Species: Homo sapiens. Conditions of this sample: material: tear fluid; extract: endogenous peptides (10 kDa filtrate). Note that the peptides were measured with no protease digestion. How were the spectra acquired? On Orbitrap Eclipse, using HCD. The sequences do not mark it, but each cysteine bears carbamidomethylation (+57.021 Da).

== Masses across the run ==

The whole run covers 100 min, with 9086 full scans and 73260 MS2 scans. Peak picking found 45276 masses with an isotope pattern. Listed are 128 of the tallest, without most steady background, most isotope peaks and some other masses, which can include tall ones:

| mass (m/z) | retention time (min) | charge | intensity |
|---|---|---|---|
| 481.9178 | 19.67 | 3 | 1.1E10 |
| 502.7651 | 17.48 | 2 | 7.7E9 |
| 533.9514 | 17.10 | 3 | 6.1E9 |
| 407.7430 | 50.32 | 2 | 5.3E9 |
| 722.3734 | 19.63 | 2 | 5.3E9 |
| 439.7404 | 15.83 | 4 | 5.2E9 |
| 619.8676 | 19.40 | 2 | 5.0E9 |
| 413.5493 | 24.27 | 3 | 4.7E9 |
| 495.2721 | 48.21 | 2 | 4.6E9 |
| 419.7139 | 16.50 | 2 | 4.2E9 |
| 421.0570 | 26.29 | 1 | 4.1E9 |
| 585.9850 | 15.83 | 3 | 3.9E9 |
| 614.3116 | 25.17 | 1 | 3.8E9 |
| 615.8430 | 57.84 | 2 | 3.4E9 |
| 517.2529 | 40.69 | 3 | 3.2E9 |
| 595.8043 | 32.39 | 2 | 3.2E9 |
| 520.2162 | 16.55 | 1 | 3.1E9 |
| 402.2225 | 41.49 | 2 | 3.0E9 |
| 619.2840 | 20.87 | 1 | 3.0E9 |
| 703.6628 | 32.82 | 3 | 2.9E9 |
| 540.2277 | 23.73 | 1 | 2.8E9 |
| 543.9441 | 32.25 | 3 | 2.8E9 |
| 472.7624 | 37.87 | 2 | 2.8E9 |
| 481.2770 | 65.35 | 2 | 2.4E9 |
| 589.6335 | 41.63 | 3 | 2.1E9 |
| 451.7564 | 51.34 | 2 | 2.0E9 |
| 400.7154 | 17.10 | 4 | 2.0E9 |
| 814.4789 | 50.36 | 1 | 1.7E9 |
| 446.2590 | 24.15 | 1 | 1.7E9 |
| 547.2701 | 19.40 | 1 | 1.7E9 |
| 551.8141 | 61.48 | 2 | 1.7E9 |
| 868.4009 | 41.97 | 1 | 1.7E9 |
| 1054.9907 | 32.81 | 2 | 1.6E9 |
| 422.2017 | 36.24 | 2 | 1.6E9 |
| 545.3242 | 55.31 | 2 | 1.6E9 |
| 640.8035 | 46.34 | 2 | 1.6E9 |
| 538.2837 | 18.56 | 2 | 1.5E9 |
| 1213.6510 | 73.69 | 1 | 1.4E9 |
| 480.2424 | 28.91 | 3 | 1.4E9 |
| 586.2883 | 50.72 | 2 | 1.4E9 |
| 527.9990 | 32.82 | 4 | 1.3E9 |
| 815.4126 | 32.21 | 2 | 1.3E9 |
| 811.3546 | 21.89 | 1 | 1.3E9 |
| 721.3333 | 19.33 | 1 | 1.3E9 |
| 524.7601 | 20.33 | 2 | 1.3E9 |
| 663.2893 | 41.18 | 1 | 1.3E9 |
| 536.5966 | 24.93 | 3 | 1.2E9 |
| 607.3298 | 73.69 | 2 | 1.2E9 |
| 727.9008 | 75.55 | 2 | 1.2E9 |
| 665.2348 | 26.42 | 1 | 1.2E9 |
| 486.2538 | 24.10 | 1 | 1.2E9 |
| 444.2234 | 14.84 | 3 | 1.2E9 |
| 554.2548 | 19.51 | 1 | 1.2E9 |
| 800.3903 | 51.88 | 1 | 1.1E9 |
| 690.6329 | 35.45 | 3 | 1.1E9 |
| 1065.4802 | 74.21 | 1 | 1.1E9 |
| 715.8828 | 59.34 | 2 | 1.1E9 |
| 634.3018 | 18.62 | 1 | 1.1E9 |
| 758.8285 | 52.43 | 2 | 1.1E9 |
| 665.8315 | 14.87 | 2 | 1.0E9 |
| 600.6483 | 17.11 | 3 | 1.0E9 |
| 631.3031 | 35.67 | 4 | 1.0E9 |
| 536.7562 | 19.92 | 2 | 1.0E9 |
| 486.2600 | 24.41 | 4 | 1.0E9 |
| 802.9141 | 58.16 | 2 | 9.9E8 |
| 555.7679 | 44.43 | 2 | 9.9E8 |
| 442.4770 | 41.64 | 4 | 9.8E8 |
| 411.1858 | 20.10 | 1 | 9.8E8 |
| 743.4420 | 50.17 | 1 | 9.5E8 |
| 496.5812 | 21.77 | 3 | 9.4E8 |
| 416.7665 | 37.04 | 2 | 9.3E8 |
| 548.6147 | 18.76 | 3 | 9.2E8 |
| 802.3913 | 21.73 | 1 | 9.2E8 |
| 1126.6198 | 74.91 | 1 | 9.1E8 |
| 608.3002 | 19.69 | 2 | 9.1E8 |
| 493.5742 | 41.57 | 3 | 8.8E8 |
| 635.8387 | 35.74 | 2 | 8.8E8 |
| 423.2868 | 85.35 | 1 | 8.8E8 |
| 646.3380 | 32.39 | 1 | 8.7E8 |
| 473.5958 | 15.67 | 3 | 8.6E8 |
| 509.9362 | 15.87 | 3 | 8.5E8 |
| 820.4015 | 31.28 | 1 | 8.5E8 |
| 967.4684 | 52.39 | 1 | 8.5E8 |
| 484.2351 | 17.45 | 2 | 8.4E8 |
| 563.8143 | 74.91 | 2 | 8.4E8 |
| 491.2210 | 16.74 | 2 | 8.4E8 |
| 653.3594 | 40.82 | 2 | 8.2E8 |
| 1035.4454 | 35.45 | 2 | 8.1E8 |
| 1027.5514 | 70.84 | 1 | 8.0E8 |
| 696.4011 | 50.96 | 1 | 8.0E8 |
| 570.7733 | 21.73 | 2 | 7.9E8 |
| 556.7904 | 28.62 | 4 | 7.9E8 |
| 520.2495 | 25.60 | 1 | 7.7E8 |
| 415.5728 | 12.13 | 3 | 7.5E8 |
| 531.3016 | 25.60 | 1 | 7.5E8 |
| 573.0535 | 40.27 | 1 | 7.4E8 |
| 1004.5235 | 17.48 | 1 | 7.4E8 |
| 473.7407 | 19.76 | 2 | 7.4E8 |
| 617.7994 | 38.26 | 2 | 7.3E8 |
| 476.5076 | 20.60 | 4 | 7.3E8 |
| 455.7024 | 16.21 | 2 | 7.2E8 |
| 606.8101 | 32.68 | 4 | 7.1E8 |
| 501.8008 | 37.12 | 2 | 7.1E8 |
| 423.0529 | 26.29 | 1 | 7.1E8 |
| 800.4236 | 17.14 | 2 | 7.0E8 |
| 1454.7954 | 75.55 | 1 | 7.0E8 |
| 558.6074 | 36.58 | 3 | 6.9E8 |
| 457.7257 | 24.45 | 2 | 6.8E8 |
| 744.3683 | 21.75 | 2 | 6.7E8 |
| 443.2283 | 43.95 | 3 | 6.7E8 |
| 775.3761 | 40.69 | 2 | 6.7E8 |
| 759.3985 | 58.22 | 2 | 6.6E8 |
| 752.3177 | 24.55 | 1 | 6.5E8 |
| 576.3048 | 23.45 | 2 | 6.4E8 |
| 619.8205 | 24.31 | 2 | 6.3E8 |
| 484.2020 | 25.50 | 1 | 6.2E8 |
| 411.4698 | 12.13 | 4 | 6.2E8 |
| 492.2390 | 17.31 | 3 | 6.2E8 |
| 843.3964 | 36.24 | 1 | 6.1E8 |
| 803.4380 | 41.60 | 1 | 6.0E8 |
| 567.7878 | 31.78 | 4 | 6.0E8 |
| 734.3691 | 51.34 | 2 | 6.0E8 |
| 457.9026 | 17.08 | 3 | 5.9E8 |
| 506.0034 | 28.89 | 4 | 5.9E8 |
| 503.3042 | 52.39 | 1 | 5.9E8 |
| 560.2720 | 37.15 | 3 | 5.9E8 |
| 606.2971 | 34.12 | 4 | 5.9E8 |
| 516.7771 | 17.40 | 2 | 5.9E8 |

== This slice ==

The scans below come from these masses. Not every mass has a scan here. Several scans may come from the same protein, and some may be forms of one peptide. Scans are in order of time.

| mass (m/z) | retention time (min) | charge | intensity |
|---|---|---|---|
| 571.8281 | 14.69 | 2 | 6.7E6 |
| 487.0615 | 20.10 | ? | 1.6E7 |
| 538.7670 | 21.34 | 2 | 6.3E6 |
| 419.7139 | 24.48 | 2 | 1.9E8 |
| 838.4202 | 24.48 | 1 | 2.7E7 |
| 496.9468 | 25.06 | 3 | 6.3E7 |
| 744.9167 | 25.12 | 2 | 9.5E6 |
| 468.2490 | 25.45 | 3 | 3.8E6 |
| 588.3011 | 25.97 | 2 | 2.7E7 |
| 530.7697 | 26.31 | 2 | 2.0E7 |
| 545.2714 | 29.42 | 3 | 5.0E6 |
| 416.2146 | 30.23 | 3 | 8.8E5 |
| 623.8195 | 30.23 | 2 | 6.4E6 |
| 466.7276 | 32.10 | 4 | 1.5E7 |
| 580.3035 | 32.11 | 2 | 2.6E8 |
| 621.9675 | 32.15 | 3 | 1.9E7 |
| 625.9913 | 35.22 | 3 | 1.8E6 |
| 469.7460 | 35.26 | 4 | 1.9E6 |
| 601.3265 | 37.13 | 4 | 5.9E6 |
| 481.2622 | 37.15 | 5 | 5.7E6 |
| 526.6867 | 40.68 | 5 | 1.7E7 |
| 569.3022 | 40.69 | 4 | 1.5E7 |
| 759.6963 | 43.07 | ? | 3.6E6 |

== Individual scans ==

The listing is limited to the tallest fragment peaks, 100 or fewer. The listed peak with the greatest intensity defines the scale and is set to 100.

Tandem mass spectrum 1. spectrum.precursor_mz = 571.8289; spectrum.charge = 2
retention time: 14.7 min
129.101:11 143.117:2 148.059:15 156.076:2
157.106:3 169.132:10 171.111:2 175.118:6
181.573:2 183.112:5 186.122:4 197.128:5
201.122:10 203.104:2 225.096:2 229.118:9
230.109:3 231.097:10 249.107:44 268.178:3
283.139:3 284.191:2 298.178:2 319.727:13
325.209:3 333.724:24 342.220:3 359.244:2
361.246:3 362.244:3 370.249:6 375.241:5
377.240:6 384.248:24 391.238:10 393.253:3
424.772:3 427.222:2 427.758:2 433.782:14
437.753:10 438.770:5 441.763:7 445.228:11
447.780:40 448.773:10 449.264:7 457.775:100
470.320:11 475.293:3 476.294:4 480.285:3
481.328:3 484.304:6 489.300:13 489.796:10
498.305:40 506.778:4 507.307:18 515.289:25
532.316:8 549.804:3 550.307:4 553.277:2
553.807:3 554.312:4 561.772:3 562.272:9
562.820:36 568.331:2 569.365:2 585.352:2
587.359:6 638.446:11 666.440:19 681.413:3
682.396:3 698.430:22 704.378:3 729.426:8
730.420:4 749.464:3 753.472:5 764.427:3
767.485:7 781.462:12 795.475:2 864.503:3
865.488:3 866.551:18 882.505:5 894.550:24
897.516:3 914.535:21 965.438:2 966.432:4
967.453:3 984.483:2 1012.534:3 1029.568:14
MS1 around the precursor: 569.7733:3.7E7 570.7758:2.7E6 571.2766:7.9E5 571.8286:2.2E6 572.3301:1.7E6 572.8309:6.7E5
Putative IDs:
1. LDGKRKPVTE (0.99)
Annotated peaks:
  457.775 y8++
  249.107 y2
  447.780 b8++
  498.305 b9++
  562.820 parent-H2O++
  515.289 y9++
  894.550 b8
  698.430 b6
  914.535 y8
  866.551 a8
  148.059 y1
  1029.568 y9
  489.300 b9-H2O++
  470.320 internal-GKRK
  445.228 y4
  231.097 y2-H2O
  169.132 internal-PV-CO
  201.122 a2
  448.773 y8-H2O++
  489.796 b9-NH3++
  229.118 b2
  729.426 y6
  767.485 a7
  449.264 y8-NH3++
  197.128 internal-PV
  438.770 b8-H2O++
  186.122 internal-GK
  506.778 y9-NH3++
  1012.534 y9-NH3
  681.413 b6-NH3
  897.516 y8-NH3
  427.222 y4-H2O
  298.178 internal-PVT
  795.475 b7

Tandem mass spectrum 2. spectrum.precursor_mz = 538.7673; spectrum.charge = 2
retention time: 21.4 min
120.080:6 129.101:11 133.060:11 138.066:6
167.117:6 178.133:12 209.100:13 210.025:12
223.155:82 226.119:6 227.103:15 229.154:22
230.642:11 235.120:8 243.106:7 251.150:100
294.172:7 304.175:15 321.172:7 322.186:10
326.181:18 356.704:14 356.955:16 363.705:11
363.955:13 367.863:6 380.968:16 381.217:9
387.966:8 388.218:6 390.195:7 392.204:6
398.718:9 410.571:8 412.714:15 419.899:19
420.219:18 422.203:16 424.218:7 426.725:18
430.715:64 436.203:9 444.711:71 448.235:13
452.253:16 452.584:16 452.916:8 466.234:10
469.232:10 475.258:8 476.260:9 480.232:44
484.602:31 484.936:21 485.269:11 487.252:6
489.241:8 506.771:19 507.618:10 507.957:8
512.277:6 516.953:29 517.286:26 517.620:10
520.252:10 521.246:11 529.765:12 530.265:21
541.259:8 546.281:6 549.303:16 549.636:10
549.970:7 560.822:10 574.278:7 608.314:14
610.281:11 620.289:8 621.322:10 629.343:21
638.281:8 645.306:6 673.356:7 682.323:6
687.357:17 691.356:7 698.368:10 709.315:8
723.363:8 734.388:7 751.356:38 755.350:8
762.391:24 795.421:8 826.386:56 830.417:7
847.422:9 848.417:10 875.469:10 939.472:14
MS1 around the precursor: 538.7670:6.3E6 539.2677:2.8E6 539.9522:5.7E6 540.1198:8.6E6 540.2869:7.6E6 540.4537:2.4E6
Putative IDs:
1. HLAM(ox)APNHAV (0.99)
Annotated peaks:
  251.150 b2
  223.155 a2
  444.711 b8++
  826.386 y8
  480.232 b9++
  751.356 b7
  762.391 y8-CH4SO
  506.771 parent-CH4SO++
  326.181 y3
  687.357 b7-CH4SO
  304.175 b3-H2O
  939.472 y9
  608.314 y6
  529.765 parent-H2O++
  875.469 y9-CH4SO
  520.252 y5-NH3
  322.186 b3
  476.260 b5-CH4SO
  723.363 a7
  755.350 y7
  691.356 y7-CH4SO

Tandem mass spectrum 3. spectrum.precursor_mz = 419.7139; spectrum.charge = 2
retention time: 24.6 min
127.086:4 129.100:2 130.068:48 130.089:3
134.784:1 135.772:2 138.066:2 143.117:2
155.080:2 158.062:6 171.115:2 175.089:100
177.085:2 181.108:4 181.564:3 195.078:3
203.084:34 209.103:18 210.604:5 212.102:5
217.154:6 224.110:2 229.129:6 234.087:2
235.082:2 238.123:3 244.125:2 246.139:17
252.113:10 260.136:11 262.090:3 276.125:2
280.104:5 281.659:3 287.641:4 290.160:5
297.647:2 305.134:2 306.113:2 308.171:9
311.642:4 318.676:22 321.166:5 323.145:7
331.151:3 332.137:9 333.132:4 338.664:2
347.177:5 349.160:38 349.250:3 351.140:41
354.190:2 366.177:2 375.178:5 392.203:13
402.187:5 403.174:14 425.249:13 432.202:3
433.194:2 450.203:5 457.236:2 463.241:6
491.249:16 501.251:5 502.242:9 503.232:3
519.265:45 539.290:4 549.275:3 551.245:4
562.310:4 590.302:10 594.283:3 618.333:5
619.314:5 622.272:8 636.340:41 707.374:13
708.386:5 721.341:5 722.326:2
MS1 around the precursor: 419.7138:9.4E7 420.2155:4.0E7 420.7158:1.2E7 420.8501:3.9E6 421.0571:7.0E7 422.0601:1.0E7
Putative IDs:
1. MAPNHAVV (0.99)
Annotated peaks:
  175.089 a2
  519.265 internal-PNHAV
  636.340 y6
  349.160 internal-PNH
  203.084 b2
  318.676 y6++
  425.249 y4
  707.374 y7
  308.171 internal-HAV
  622.272 b6
  323.145 internal-NHA
  217.154 y2
  721.341 b7
  619.314 y6-NH3
  551.245 b5
  311.642 b6++
  539.290 y5
  354.190 y7++
  276.125 b5++

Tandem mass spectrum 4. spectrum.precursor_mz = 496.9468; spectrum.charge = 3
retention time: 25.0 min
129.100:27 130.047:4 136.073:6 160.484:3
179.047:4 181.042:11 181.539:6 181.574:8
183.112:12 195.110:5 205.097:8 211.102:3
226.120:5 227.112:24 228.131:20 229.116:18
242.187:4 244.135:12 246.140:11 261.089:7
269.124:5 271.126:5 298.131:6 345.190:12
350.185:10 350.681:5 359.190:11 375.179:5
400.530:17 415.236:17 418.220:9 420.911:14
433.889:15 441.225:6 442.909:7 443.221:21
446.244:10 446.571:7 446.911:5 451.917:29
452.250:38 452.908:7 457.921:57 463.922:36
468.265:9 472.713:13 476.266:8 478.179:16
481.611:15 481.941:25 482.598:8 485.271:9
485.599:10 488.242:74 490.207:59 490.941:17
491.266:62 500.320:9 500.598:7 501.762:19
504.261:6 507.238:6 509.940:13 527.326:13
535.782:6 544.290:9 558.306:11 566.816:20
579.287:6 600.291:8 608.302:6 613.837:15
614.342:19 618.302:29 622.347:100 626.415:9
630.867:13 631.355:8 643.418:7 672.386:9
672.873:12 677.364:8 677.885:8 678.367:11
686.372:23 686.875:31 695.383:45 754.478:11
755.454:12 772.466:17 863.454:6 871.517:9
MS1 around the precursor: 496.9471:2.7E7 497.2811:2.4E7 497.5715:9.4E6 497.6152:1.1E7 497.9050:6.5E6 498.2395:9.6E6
Putative IDs:
1. SRMDKVERLKQV (0.99)
Annotated peaks:
  622.347 b10++
  491.266 parent-NH3+++
  490.207 b4
  686.875 b11++ 13C
  618.302 b5
  227.112 b2-NH3
  686.372 b11++
  614.342 y10-H2O++
  501.762 b8++
  229.116 y2-NH3
  772.466 y6
  490.941 parent-H2O+++
  613.837 b10-NH3++
  527.326 internal-ERLK
  755.454 y6-NH3
  246.140 y2
  558.306 b9++
  359.190 b6++
  350.185 b6-H2O++
  500.320 y8++
  600.291 b5-H2O
  677.364 b11-H2O++
  643.418 y5
  350.681 b6-NH3++
  375.179 b3

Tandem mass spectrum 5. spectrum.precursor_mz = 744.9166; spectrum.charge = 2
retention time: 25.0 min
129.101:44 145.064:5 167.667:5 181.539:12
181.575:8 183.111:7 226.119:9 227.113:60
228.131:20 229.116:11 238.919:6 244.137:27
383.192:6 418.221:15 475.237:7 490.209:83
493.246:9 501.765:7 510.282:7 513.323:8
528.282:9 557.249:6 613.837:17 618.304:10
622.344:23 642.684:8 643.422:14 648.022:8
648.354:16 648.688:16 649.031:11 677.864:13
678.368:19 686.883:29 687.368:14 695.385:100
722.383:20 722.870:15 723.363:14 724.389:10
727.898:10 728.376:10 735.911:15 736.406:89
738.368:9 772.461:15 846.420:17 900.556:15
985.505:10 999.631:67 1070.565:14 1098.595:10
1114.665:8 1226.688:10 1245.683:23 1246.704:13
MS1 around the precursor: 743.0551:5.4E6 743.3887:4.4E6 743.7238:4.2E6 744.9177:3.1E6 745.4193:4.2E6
Same neutral mass as scan 4, in a different charge state and at about the same time. Recurring here: scan 4's b4, b5, b8++, b10++, y5 and y6.
Putative IDs:
1. SRMDKVERLKQV (0.99)
Annotated peaks:
  736.406 parent-NH3++
  490.209 b4
  999.631 y8
  227.113 b2-NH3
  244.137 b2
  622.344 b10++
  1245.683 y10
  678.368 b11-NH3++ 13C
  613.837 b10-NH3++
  846.420 b7
  772.461 y6
  735.911 parent-H2O++
  643.422 y5
  677.864 b11-NH3++
  229.116 y2-NH3
  985.505 b8-NH3
  1226.688 b10-NH3
  618.304 b5
  493.246 b8-NH3++
  1114.665 y9
  501.765 b8++

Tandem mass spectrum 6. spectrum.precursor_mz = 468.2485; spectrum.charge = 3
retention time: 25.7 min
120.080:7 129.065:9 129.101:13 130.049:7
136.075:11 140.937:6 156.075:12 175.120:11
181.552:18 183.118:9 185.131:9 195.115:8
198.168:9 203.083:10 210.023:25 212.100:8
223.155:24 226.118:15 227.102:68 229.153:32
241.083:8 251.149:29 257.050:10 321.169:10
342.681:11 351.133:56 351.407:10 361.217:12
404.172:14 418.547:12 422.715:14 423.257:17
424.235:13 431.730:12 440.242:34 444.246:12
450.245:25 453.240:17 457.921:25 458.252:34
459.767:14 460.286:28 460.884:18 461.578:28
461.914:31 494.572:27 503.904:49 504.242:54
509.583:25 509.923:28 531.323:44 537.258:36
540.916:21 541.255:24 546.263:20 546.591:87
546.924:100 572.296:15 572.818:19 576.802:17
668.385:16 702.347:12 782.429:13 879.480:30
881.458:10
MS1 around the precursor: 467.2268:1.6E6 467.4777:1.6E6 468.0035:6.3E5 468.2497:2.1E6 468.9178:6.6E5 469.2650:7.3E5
Putative IDs:
1. HLAMAPNHAVVSR (0.99)
Annotated peaks:
  531.323 y5
  440.242 y8++
  879.480 y8
  251.149 b2
  460.286 y4
  223.155 a2
  576.802 y11++
  668.385 y6
  782.429 y7
  431.730 y8-NH3++
  361.217 y3
  175.120 y1

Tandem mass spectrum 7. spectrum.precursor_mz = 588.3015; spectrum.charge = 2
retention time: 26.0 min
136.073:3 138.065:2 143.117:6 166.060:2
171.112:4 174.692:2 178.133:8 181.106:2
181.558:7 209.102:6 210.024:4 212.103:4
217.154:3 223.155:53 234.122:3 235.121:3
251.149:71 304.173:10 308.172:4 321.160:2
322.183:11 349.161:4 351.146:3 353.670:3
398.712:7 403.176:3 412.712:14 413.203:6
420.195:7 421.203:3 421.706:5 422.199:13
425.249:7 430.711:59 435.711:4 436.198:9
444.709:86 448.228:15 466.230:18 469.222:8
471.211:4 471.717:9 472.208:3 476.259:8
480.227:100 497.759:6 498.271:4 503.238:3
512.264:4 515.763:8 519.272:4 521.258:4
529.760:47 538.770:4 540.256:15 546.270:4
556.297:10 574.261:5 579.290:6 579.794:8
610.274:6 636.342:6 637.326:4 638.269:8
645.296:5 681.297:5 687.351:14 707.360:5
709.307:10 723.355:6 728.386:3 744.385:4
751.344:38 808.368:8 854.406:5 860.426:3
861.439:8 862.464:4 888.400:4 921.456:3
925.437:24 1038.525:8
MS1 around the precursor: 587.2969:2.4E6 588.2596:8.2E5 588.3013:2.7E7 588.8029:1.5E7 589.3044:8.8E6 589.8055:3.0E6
Against scan 2, this peptide measures about 99.07 Da heavier. Recurring here: scan 2's b2, b3, b7, b8++ and b9++. Shifted by that mass: that scan's y3 to 425.249 (y4 here), y7 to 854.406 (y8 here), y8 to 925.437 (y9 here), y9 to 1038.525 (y10 here).
Putative IDs:
1. HLAM(ox)APNHAVV (0.99)
Annotated peaks:
  480.227 b9++
  444.709 b8++
  251.149 b2
  223.155 a2
  529.760 b10++
  751.344 b7
  925.437 y9
  540.256 b5
  687.351 b7-CH4SO
  322.183 b3
  304.173 b3-H2O
  556.297 parent-CH4SO++
  471.717 b9-NH3++
  436.198 b8-NH3++
  469.222 b4
  476.259 b5-CH4SO
  1038.525 y10
  579.794 parent-NH3++
  425.249 y4
  420.195 internal-APNH
  723.355 a7
  636.342 y6
  209.102 internal-HA
  579.290 parent-H2O++
  143.117 internal-AV-CO
  854.406 y8
  512.264 a5
  308.172 internal-HAV
  521.258 b10-NH3++
  435.711 b8-H2O++
  888.400 b8
  212.103 internal-PN
  349.161 internal-PNH
  171.112 internal-AV
  217.154 y2
  181.106 internal-HA-CO

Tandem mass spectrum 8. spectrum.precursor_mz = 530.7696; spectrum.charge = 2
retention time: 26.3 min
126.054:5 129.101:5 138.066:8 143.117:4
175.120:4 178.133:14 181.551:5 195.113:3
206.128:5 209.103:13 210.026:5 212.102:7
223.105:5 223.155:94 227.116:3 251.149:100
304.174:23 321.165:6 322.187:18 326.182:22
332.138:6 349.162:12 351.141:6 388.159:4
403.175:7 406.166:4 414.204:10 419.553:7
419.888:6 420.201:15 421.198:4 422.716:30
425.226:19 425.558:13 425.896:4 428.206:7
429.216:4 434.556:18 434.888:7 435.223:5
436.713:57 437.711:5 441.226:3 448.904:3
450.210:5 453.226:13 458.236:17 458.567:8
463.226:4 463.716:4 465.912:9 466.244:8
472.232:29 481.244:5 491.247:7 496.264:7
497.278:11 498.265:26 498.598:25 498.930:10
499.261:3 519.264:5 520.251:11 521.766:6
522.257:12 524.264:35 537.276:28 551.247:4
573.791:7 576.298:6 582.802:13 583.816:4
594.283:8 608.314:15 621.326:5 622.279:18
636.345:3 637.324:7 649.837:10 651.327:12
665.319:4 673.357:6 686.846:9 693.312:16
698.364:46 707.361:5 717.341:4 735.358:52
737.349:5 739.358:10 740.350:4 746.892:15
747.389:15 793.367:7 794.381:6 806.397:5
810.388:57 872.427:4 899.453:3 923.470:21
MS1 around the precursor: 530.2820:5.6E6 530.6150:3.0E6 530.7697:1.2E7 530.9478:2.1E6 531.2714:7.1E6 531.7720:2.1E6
Compared with scan 2, the neutral mass is about 16.00 Da lighter. Shared peaks include scan 2's b2, b3, y3 and y6. Shifted by that mass, divided by the ion's charge: that scan's b7 to 735.358, b8++ to 436.713, b9++ to 472.232, y7 to 739.358, y8 to 810.388.
Putative IDs:
1. HLAMAPNHAV (0.99)
Annotated peaks:
  251.149 b2
  223.155 a2
  436.713 b8++
  810.388 y8
  735.358 b7
  524.264 b5
  472.232 b9++
  537.276 y5
  304.174 b3-H2O
  326.182 y3
  923.470 y9
  322.187 b3
  608.314 y6
  420.201 internal-APNH
  453.226 b4
  209.103 internal-HA
  349.162 internal-PNH
  522.257 parent-NH3++
  520.251 y5-NH3
  739.358 y7
  793.367 y8-NH3
  212.102 internal-PN
  521.766 parent-H2O++
  707.361 a7
  435.223 b4-H2O
  621.326 b6
  463.226 b9-H2O++
  463.716 b9-NH3++
  717.341 b7-H2O
  872.427 b8

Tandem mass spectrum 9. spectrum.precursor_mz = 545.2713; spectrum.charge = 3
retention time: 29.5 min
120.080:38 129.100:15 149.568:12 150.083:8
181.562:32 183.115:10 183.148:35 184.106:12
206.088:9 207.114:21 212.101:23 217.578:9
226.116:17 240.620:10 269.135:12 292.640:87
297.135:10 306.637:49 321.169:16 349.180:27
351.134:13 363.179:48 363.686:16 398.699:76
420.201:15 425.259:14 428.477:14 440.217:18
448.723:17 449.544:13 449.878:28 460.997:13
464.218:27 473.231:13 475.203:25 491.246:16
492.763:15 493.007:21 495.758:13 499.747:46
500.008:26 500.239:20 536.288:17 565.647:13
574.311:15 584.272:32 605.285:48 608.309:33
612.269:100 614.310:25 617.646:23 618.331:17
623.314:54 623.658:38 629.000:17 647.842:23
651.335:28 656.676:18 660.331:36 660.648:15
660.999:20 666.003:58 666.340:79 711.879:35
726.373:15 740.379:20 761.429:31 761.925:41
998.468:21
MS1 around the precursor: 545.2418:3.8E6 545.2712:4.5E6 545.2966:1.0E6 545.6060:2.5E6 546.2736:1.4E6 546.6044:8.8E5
Putative IDs:
1. ARSCHLAMAPNHAVV (0.99)
Annotated peaks:
  612.269 b5
  398.699 b7++
  306.637 b5++
  363.179 b6++
  605.285 b11++
  584.272 a5
  464.218 b8++
  475.203 b4
  998.468 b9
  420.201 internal-APNH

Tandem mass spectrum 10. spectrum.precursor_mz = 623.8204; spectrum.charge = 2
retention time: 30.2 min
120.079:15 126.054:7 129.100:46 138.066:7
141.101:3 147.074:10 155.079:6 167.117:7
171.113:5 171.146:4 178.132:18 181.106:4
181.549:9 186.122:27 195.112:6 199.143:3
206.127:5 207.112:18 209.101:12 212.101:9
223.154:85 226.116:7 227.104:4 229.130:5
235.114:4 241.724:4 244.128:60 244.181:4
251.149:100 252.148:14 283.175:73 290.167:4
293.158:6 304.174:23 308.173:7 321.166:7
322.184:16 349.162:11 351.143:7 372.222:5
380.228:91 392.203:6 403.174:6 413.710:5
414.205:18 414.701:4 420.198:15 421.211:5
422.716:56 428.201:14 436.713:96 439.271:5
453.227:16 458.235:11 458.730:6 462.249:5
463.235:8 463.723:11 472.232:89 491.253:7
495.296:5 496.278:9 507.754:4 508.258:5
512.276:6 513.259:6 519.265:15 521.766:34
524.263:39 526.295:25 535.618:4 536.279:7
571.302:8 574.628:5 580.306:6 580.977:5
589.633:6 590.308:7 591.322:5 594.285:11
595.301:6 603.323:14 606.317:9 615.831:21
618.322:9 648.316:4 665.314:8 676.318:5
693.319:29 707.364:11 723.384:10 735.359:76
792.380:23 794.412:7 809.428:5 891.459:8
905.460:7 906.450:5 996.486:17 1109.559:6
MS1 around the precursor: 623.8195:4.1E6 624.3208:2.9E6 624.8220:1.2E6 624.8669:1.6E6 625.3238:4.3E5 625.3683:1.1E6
Relative to scan 6, the neutral mass is about 156.10 Da lighter. Recurring here: that scan's b2. Moved by the same mass: scan 6's y6 to 512.276 (y5 here), y8 to 723.384 (y7 here).
Putative IDs:
1. HLAMAPNHAVVS (0.99)
Annotated peaks:
  251.149 b2
  436.713 b8++
  472.232 b9++
  223.154 a2
  735.359 b7
  524.263 b5
  521.766 b10++
  304.174 b3-H2O
  996.486 y10
  322.184 b3
  453.227 b4
  420.198 internal-APNH
  519.265 internal-PNHAV
  428.201 b8-NH3++
  209.101 internal-HA
  463.723 b9-NH3++
  349.162 internal-PNH
  707.364 a7
  723.384 y7
  212.101 internal-PN
  571.302 b11++
  463.235 y9++
  308.173 internal-HAV
  794.412 y8
  1109.559 y11
  512.276 y5
  513.259 b10-NH3++
  171.113 internal-AV
  199.143 internal-VV

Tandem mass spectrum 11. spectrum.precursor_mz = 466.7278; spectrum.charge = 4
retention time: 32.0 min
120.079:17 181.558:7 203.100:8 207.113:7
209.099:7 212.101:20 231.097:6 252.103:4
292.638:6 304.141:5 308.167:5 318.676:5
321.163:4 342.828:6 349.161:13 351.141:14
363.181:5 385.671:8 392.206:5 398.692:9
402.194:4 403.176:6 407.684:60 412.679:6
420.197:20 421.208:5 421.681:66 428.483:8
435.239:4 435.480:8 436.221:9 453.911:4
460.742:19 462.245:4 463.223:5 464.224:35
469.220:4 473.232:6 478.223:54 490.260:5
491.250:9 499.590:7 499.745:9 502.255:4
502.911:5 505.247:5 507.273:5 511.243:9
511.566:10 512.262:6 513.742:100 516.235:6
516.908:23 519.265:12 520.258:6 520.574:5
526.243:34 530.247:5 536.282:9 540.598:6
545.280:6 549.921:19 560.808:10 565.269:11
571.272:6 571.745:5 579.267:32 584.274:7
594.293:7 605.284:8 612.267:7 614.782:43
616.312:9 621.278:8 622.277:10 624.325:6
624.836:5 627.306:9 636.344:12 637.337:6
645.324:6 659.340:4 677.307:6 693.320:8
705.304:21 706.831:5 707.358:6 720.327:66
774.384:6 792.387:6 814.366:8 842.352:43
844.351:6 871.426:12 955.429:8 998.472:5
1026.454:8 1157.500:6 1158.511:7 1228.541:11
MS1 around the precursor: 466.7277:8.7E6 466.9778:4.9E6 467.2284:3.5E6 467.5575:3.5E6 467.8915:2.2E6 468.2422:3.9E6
Compared with scan 9, the neutral mass is about 230.09 Da heavier. Moved by the same mass, divided by the ion's charge: that scan's b4 to 705.304 (b6 here), b5 to 842.352 (b7 here), b5++ to 421.681 (b7++ here), b6++ to 478.223 (b8++ here), b7++ to 513.742 (b9++ here).
Putative IDs:
1. TEARSCHLAMAPNHAVV (0.99)
Annotated peaks:
  513.742 b9++
  720.327 b13++
  421.681 b7++
  478.223 b8++
  614.782 b11++
  842.352 b7
  526.243 b14+++
  579.267 b10++
  705.304 b6
  420.197 internal-APNH
  212.101 internal-PN
  549.921 b15+++
  349.161 internal-PNH
  636.344 y6
  519.265 internal-PNHAV
  1228.541 b11
  203.100 a2
  814.366 a7
  955.429 b8
  1158.511 b10 13C
  231.097 b2
  412.679 b7-H2O++
  342.828 b9+++
  677.307 a6
  545.280 y15+++
  1157.500 b10
  318.676 y6++
  469.220 b8-H2O++

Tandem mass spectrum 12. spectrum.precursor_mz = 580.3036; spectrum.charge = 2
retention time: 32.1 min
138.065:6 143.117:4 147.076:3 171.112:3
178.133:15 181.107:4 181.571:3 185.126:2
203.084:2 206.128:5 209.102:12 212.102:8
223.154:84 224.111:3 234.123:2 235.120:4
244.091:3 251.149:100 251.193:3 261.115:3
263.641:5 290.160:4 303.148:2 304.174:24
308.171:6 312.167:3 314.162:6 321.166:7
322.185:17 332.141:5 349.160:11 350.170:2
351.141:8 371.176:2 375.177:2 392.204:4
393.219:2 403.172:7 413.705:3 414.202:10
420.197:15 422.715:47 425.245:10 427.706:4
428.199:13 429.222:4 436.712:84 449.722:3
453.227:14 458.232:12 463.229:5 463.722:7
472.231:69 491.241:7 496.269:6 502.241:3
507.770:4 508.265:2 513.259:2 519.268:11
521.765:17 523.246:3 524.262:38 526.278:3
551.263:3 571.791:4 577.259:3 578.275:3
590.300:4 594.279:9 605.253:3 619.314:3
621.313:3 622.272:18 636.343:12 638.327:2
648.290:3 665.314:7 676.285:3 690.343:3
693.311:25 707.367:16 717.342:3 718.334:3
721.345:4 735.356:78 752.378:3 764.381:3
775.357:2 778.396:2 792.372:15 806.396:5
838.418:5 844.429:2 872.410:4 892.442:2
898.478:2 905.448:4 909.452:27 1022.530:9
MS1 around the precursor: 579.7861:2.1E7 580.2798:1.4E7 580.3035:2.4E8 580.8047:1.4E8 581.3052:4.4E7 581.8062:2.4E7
Compared with scan 7, this peptide measures about 16.00 Da lighter. Recurring here: scan 7's b2, b3, y4 and y6. Moved by the same mass, divided by the ion's charge: scan 7's b4 to 453.227, b5 to 524.262, b7 to 735.356, b8 to 872.410, b8++ to 436.712.
Putative IDs:
1. HLAMAPNHAVV (0.99)
Annotated peaks:
  251.149 b2
  223.154 a2
  436.712 b8++
  735.356 b7
  472.231 b9++
  524.262 b5
  909.452 y9
  304.174 b3-H2O
  521.765 b10++
  322.185 b3
  707.367 y7
  420.197 internal-APNH
  453.227 b4
  428.199 b8-NH3++
  209.102 internal-HA
  636.343 y6
  349.160 internal-PNH
  519.268 internal-PNHAV
  425.245 y4
  1022.530 y10
  212.102 internal-PN
  463.722 b9-NH3++
  496.269 a5
  308.171 internal-HAV
  463.229 b9-H2O++
  838.418 y8
  143.117 internal-AV-CO
  181.107 internal-HA-CO
  872.410 b8
  427.706 b8-H2O++
  571.791 parent-NH3++
  717.342 b7-H2O
  718.334 b7-NH3
  171.112 internal-AV
  690.343 y7-NH3
  621.313 b6
  619.314 y6-NH3
  892.442 y9-NH3
  185.126 internal-LA
  203.084 internal-AM
  513.259 b10-NH3++

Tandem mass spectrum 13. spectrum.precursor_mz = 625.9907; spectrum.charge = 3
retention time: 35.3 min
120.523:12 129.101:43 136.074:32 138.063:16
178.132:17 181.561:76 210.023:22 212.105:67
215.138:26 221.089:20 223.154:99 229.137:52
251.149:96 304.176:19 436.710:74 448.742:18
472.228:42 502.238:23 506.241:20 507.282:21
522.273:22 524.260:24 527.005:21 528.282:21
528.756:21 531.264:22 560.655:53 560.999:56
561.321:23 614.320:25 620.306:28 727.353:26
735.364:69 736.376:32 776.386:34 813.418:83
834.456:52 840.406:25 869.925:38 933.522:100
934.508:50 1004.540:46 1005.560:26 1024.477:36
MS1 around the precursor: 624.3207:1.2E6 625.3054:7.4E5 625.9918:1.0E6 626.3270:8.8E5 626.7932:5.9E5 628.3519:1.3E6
Compared with scan 6, the neutral mass is about 473.23 Da heavier. Recurring here: that scan's b2. Moved by the same mass, divided by the ion's charge: that scan's y3 to 834.456 (y7 here), y4 to 933.522 (y8 here), y5 to 1004.540 (y9 here), y11++ to 813.418 (y15++ here).
Putative IDs:
1. HLAMAPNHAVVSRMDKV (0.90)
Annotated peaks:
  933.522 y8
  223.154 a2
  251.149 b2
  813.418 y15++
  436.710 b8++
  735.364 b7
  834.456 y7
  1004.540 y9
  472.228 b9++
  524.260 b5
  304.176 b3-H2O

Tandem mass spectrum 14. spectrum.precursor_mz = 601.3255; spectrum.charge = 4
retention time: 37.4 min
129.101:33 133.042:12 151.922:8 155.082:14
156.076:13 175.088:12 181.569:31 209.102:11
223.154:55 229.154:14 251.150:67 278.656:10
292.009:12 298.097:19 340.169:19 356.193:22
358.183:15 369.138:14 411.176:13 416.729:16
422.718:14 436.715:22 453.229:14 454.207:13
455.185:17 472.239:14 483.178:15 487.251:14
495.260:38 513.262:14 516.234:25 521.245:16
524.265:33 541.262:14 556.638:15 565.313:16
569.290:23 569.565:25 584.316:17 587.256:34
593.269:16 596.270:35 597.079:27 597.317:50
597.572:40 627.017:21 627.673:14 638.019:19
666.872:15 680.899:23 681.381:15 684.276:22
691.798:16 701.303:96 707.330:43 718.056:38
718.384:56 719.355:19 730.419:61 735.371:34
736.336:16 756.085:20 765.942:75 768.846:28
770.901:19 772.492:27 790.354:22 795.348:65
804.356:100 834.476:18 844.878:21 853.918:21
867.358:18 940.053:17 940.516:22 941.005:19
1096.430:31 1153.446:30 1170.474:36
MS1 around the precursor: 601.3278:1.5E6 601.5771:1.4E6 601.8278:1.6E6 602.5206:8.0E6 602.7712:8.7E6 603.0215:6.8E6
Relative to scan 13, this peptide measures about 526.32 Da heavier. The peaks in common include that scan's b2, b5, b7, b8++ and b9++.
Putative IDs:
1. HLAMAPNHAVVSRMDKVERLK (0.90)
Annotated peaks:
  765.942 y13++
  251.150 b2
  730.419 y12++
  718.384 y19+++ 13C
  223.154 a2
  718.056 y19+++
  735.371 b7
  129.101 y1-H2O
  524.265 b5
  597.079 parent-NH3++++
  772.492 y6
  680.899 y11++
  436.715 b8++
  627.017 y16+++
  834.476 y14++
  472.239 b9++
  453.229 b4
  513.262 b10-NH3++

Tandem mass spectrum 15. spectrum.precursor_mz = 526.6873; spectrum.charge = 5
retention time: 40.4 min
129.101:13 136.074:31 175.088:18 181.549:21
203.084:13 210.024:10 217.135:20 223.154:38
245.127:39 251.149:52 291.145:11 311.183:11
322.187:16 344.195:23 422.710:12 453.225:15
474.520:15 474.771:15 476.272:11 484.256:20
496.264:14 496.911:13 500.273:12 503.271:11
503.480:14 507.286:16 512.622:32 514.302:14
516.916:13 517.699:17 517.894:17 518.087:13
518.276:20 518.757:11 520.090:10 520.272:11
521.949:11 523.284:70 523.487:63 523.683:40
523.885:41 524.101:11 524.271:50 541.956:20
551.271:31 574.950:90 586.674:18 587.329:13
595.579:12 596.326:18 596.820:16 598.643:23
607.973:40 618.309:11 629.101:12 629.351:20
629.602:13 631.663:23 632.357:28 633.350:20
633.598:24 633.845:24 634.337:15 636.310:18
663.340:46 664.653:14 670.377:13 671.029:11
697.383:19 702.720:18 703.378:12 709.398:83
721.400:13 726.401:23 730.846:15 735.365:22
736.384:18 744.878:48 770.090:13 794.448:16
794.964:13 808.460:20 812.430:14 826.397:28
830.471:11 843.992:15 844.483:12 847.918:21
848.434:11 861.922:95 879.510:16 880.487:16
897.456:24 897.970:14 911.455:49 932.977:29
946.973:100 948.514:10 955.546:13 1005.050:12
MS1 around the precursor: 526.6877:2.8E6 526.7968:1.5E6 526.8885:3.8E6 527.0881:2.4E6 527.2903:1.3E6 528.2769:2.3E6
Relative to scan 14, the neutral mass is about 227.13 Da heavier. The peaks in common include scan 14's b2, b4, b5 and b7. Moved by the same mass, divided by the ion's charge: that scan's y11++ to 794.448 (y13++ here), y12++ to 843.992 (y14++ here), y13++ to 879.510 (y15++ here), y16+++ to 702.720 (y18+++ here).
Putative IDs:
1. HLAMAPNHAVVSRMDKVERLKQV (0.90)
Annotated peaks:
  523.284 parent-NH3^5
  523.487 parent-NH3^5 13C
  251.149 b2
  524.271 b5
  523.885 parent-NH3^5 13C3
  523.683 parent-NH3^5 13C2
  223.154 a2
  632.357 y16+++
  726.401 y19+++
  735.365 b7
  586.674 y15+++
  702.720 y18+++
  794.448 y13++
  879.510 y15++
  322.187 b3
  843.992 y14++
  453.225 b4
  770.090 y20+++
  670.377 y17+++
  1005.050 y17++

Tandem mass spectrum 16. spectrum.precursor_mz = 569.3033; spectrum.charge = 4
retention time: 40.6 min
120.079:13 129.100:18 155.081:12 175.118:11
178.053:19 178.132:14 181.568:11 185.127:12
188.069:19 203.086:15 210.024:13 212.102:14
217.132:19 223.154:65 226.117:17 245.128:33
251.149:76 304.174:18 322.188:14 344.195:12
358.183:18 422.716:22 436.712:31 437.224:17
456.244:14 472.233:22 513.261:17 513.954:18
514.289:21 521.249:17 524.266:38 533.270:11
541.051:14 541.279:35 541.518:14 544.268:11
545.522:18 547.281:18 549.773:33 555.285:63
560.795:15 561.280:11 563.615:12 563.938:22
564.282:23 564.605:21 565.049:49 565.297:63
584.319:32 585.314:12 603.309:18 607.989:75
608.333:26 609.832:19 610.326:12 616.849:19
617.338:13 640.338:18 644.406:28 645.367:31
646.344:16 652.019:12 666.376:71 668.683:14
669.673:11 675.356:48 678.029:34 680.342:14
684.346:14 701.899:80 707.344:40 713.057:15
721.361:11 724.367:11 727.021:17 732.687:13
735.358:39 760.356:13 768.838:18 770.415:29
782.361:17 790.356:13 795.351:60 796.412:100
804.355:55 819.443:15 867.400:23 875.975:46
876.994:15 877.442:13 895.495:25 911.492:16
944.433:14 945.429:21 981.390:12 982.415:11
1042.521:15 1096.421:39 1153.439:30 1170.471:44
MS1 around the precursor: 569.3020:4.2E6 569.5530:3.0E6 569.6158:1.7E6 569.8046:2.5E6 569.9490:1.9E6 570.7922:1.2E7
Relative to scan 14, this peptide measures about 128.09 Da lighter. The peaks in common include scan 14's b2, b5, b7, b8++ and b9++. Shifted by that mass, divided by the ion's charge: scan 14's y6 to 644.406 (y5 here), y11++ to 616.849 (y10++ here), y12++ to 666.376 (y11++ here), y13++ to 701.899 (y12++ here), y14++ to 770.415 (y13++ here).
Putative IDs:
1. HLAMAPNHAVVSRMDKVERL (0.99)
Annotated peaks:
  701.899 y12++
  251.149 b2
  607.989 y16+++
  666.376 y11++
  223.154 a2
  565.297 parent-NH3++++ 13C
  565.049 parent-NH3++++
  675.356 y18+++
  875.975 y15++
  735.358 b7
  524.266 b5
  584.319 y15+++
  436.712 b8++
  770.415 y13++
  644.406 y5
  608.333 y10-NH3++
  472.233 b9++
  514.289 y13+++ 13C
  616.849 y10++
  513.954 y13+++
  603.309 b6-H2O
  304.174 b3-H2O
  437.224 y7-NH3++
  513.261 b10-NH3++
  911.492 y16++
  713.057 y19+++
  1042.521 b10
  322.188 b3
  684.346 b13-NH3++
  544.268 b15+++

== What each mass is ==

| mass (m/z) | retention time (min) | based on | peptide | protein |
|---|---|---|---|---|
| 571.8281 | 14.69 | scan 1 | LDGKRKPVTE | LTF |
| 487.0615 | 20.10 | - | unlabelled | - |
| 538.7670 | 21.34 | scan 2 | HLAM(ox)APNHAV | LTF |
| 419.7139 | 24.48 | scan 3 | MAPNHAVV | LTF |
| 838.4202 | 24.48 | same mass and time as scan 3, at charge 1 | MAPNHAVV | LTF |
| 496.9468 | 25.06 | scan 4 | SRMDKVERLKQV | LTF |
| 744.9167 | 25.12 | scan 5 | SRMDKVERLKQV | LTF |
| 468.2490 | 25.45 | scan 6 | HLAMAPNHAVVSR | LTF |
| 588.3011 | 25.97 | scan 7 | HLAM(ox)APNHAVV | LTF |
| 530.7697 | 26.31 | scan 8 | HLAMAPNHAV | LTF |
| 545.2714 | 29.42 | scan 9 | ARSCHLAMAPNHAVV | LTF |
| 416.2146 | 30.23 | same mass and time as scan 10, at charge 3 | HLAMAPNHAVVS | LTF |
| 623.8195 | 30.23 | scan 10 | HLAMAPNHAVVS | LTF |
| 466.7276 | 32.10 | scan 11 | TEARSCHLAMAPNHAVV | LTF |
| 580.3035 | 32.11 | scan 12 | HLAMAPNHAVV | LTF |
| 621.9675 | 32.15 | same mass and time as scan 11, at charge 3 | TEARSCHLAMAPNHAVV | LTF |
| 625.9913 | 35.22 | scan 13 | HLAMAPNHAVVSRMDKV | LTF |
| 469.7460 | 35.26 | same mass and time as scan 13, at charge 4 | HLAMAPNHAVVSRMDKV | LTF |
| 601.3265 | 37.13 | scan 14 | HLAMAPNHAVVSRMDKVERLK | LTF |
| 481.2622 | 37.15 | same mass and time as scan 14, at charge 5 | HLAMAPNHAVVSRMDKVERLK | LTF |
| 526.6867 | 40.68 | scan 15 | HLAMAPNHAVVSRMDKVERLKQV | LTF |
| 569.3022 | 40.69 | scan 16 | HLAMAPNHAVVSRMDKVERL | LTF |
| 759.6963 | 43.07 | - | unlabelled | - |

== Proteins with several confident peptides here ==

- Scans 1, 2, 3, 4, 5, 6, 7, 8, 9, 10, 11, 12, 13, 14, 15 and 16: 13 peptides of Lactotransferrin (LTF, P02788). These scans cover residues 595-631 of its 710 residues.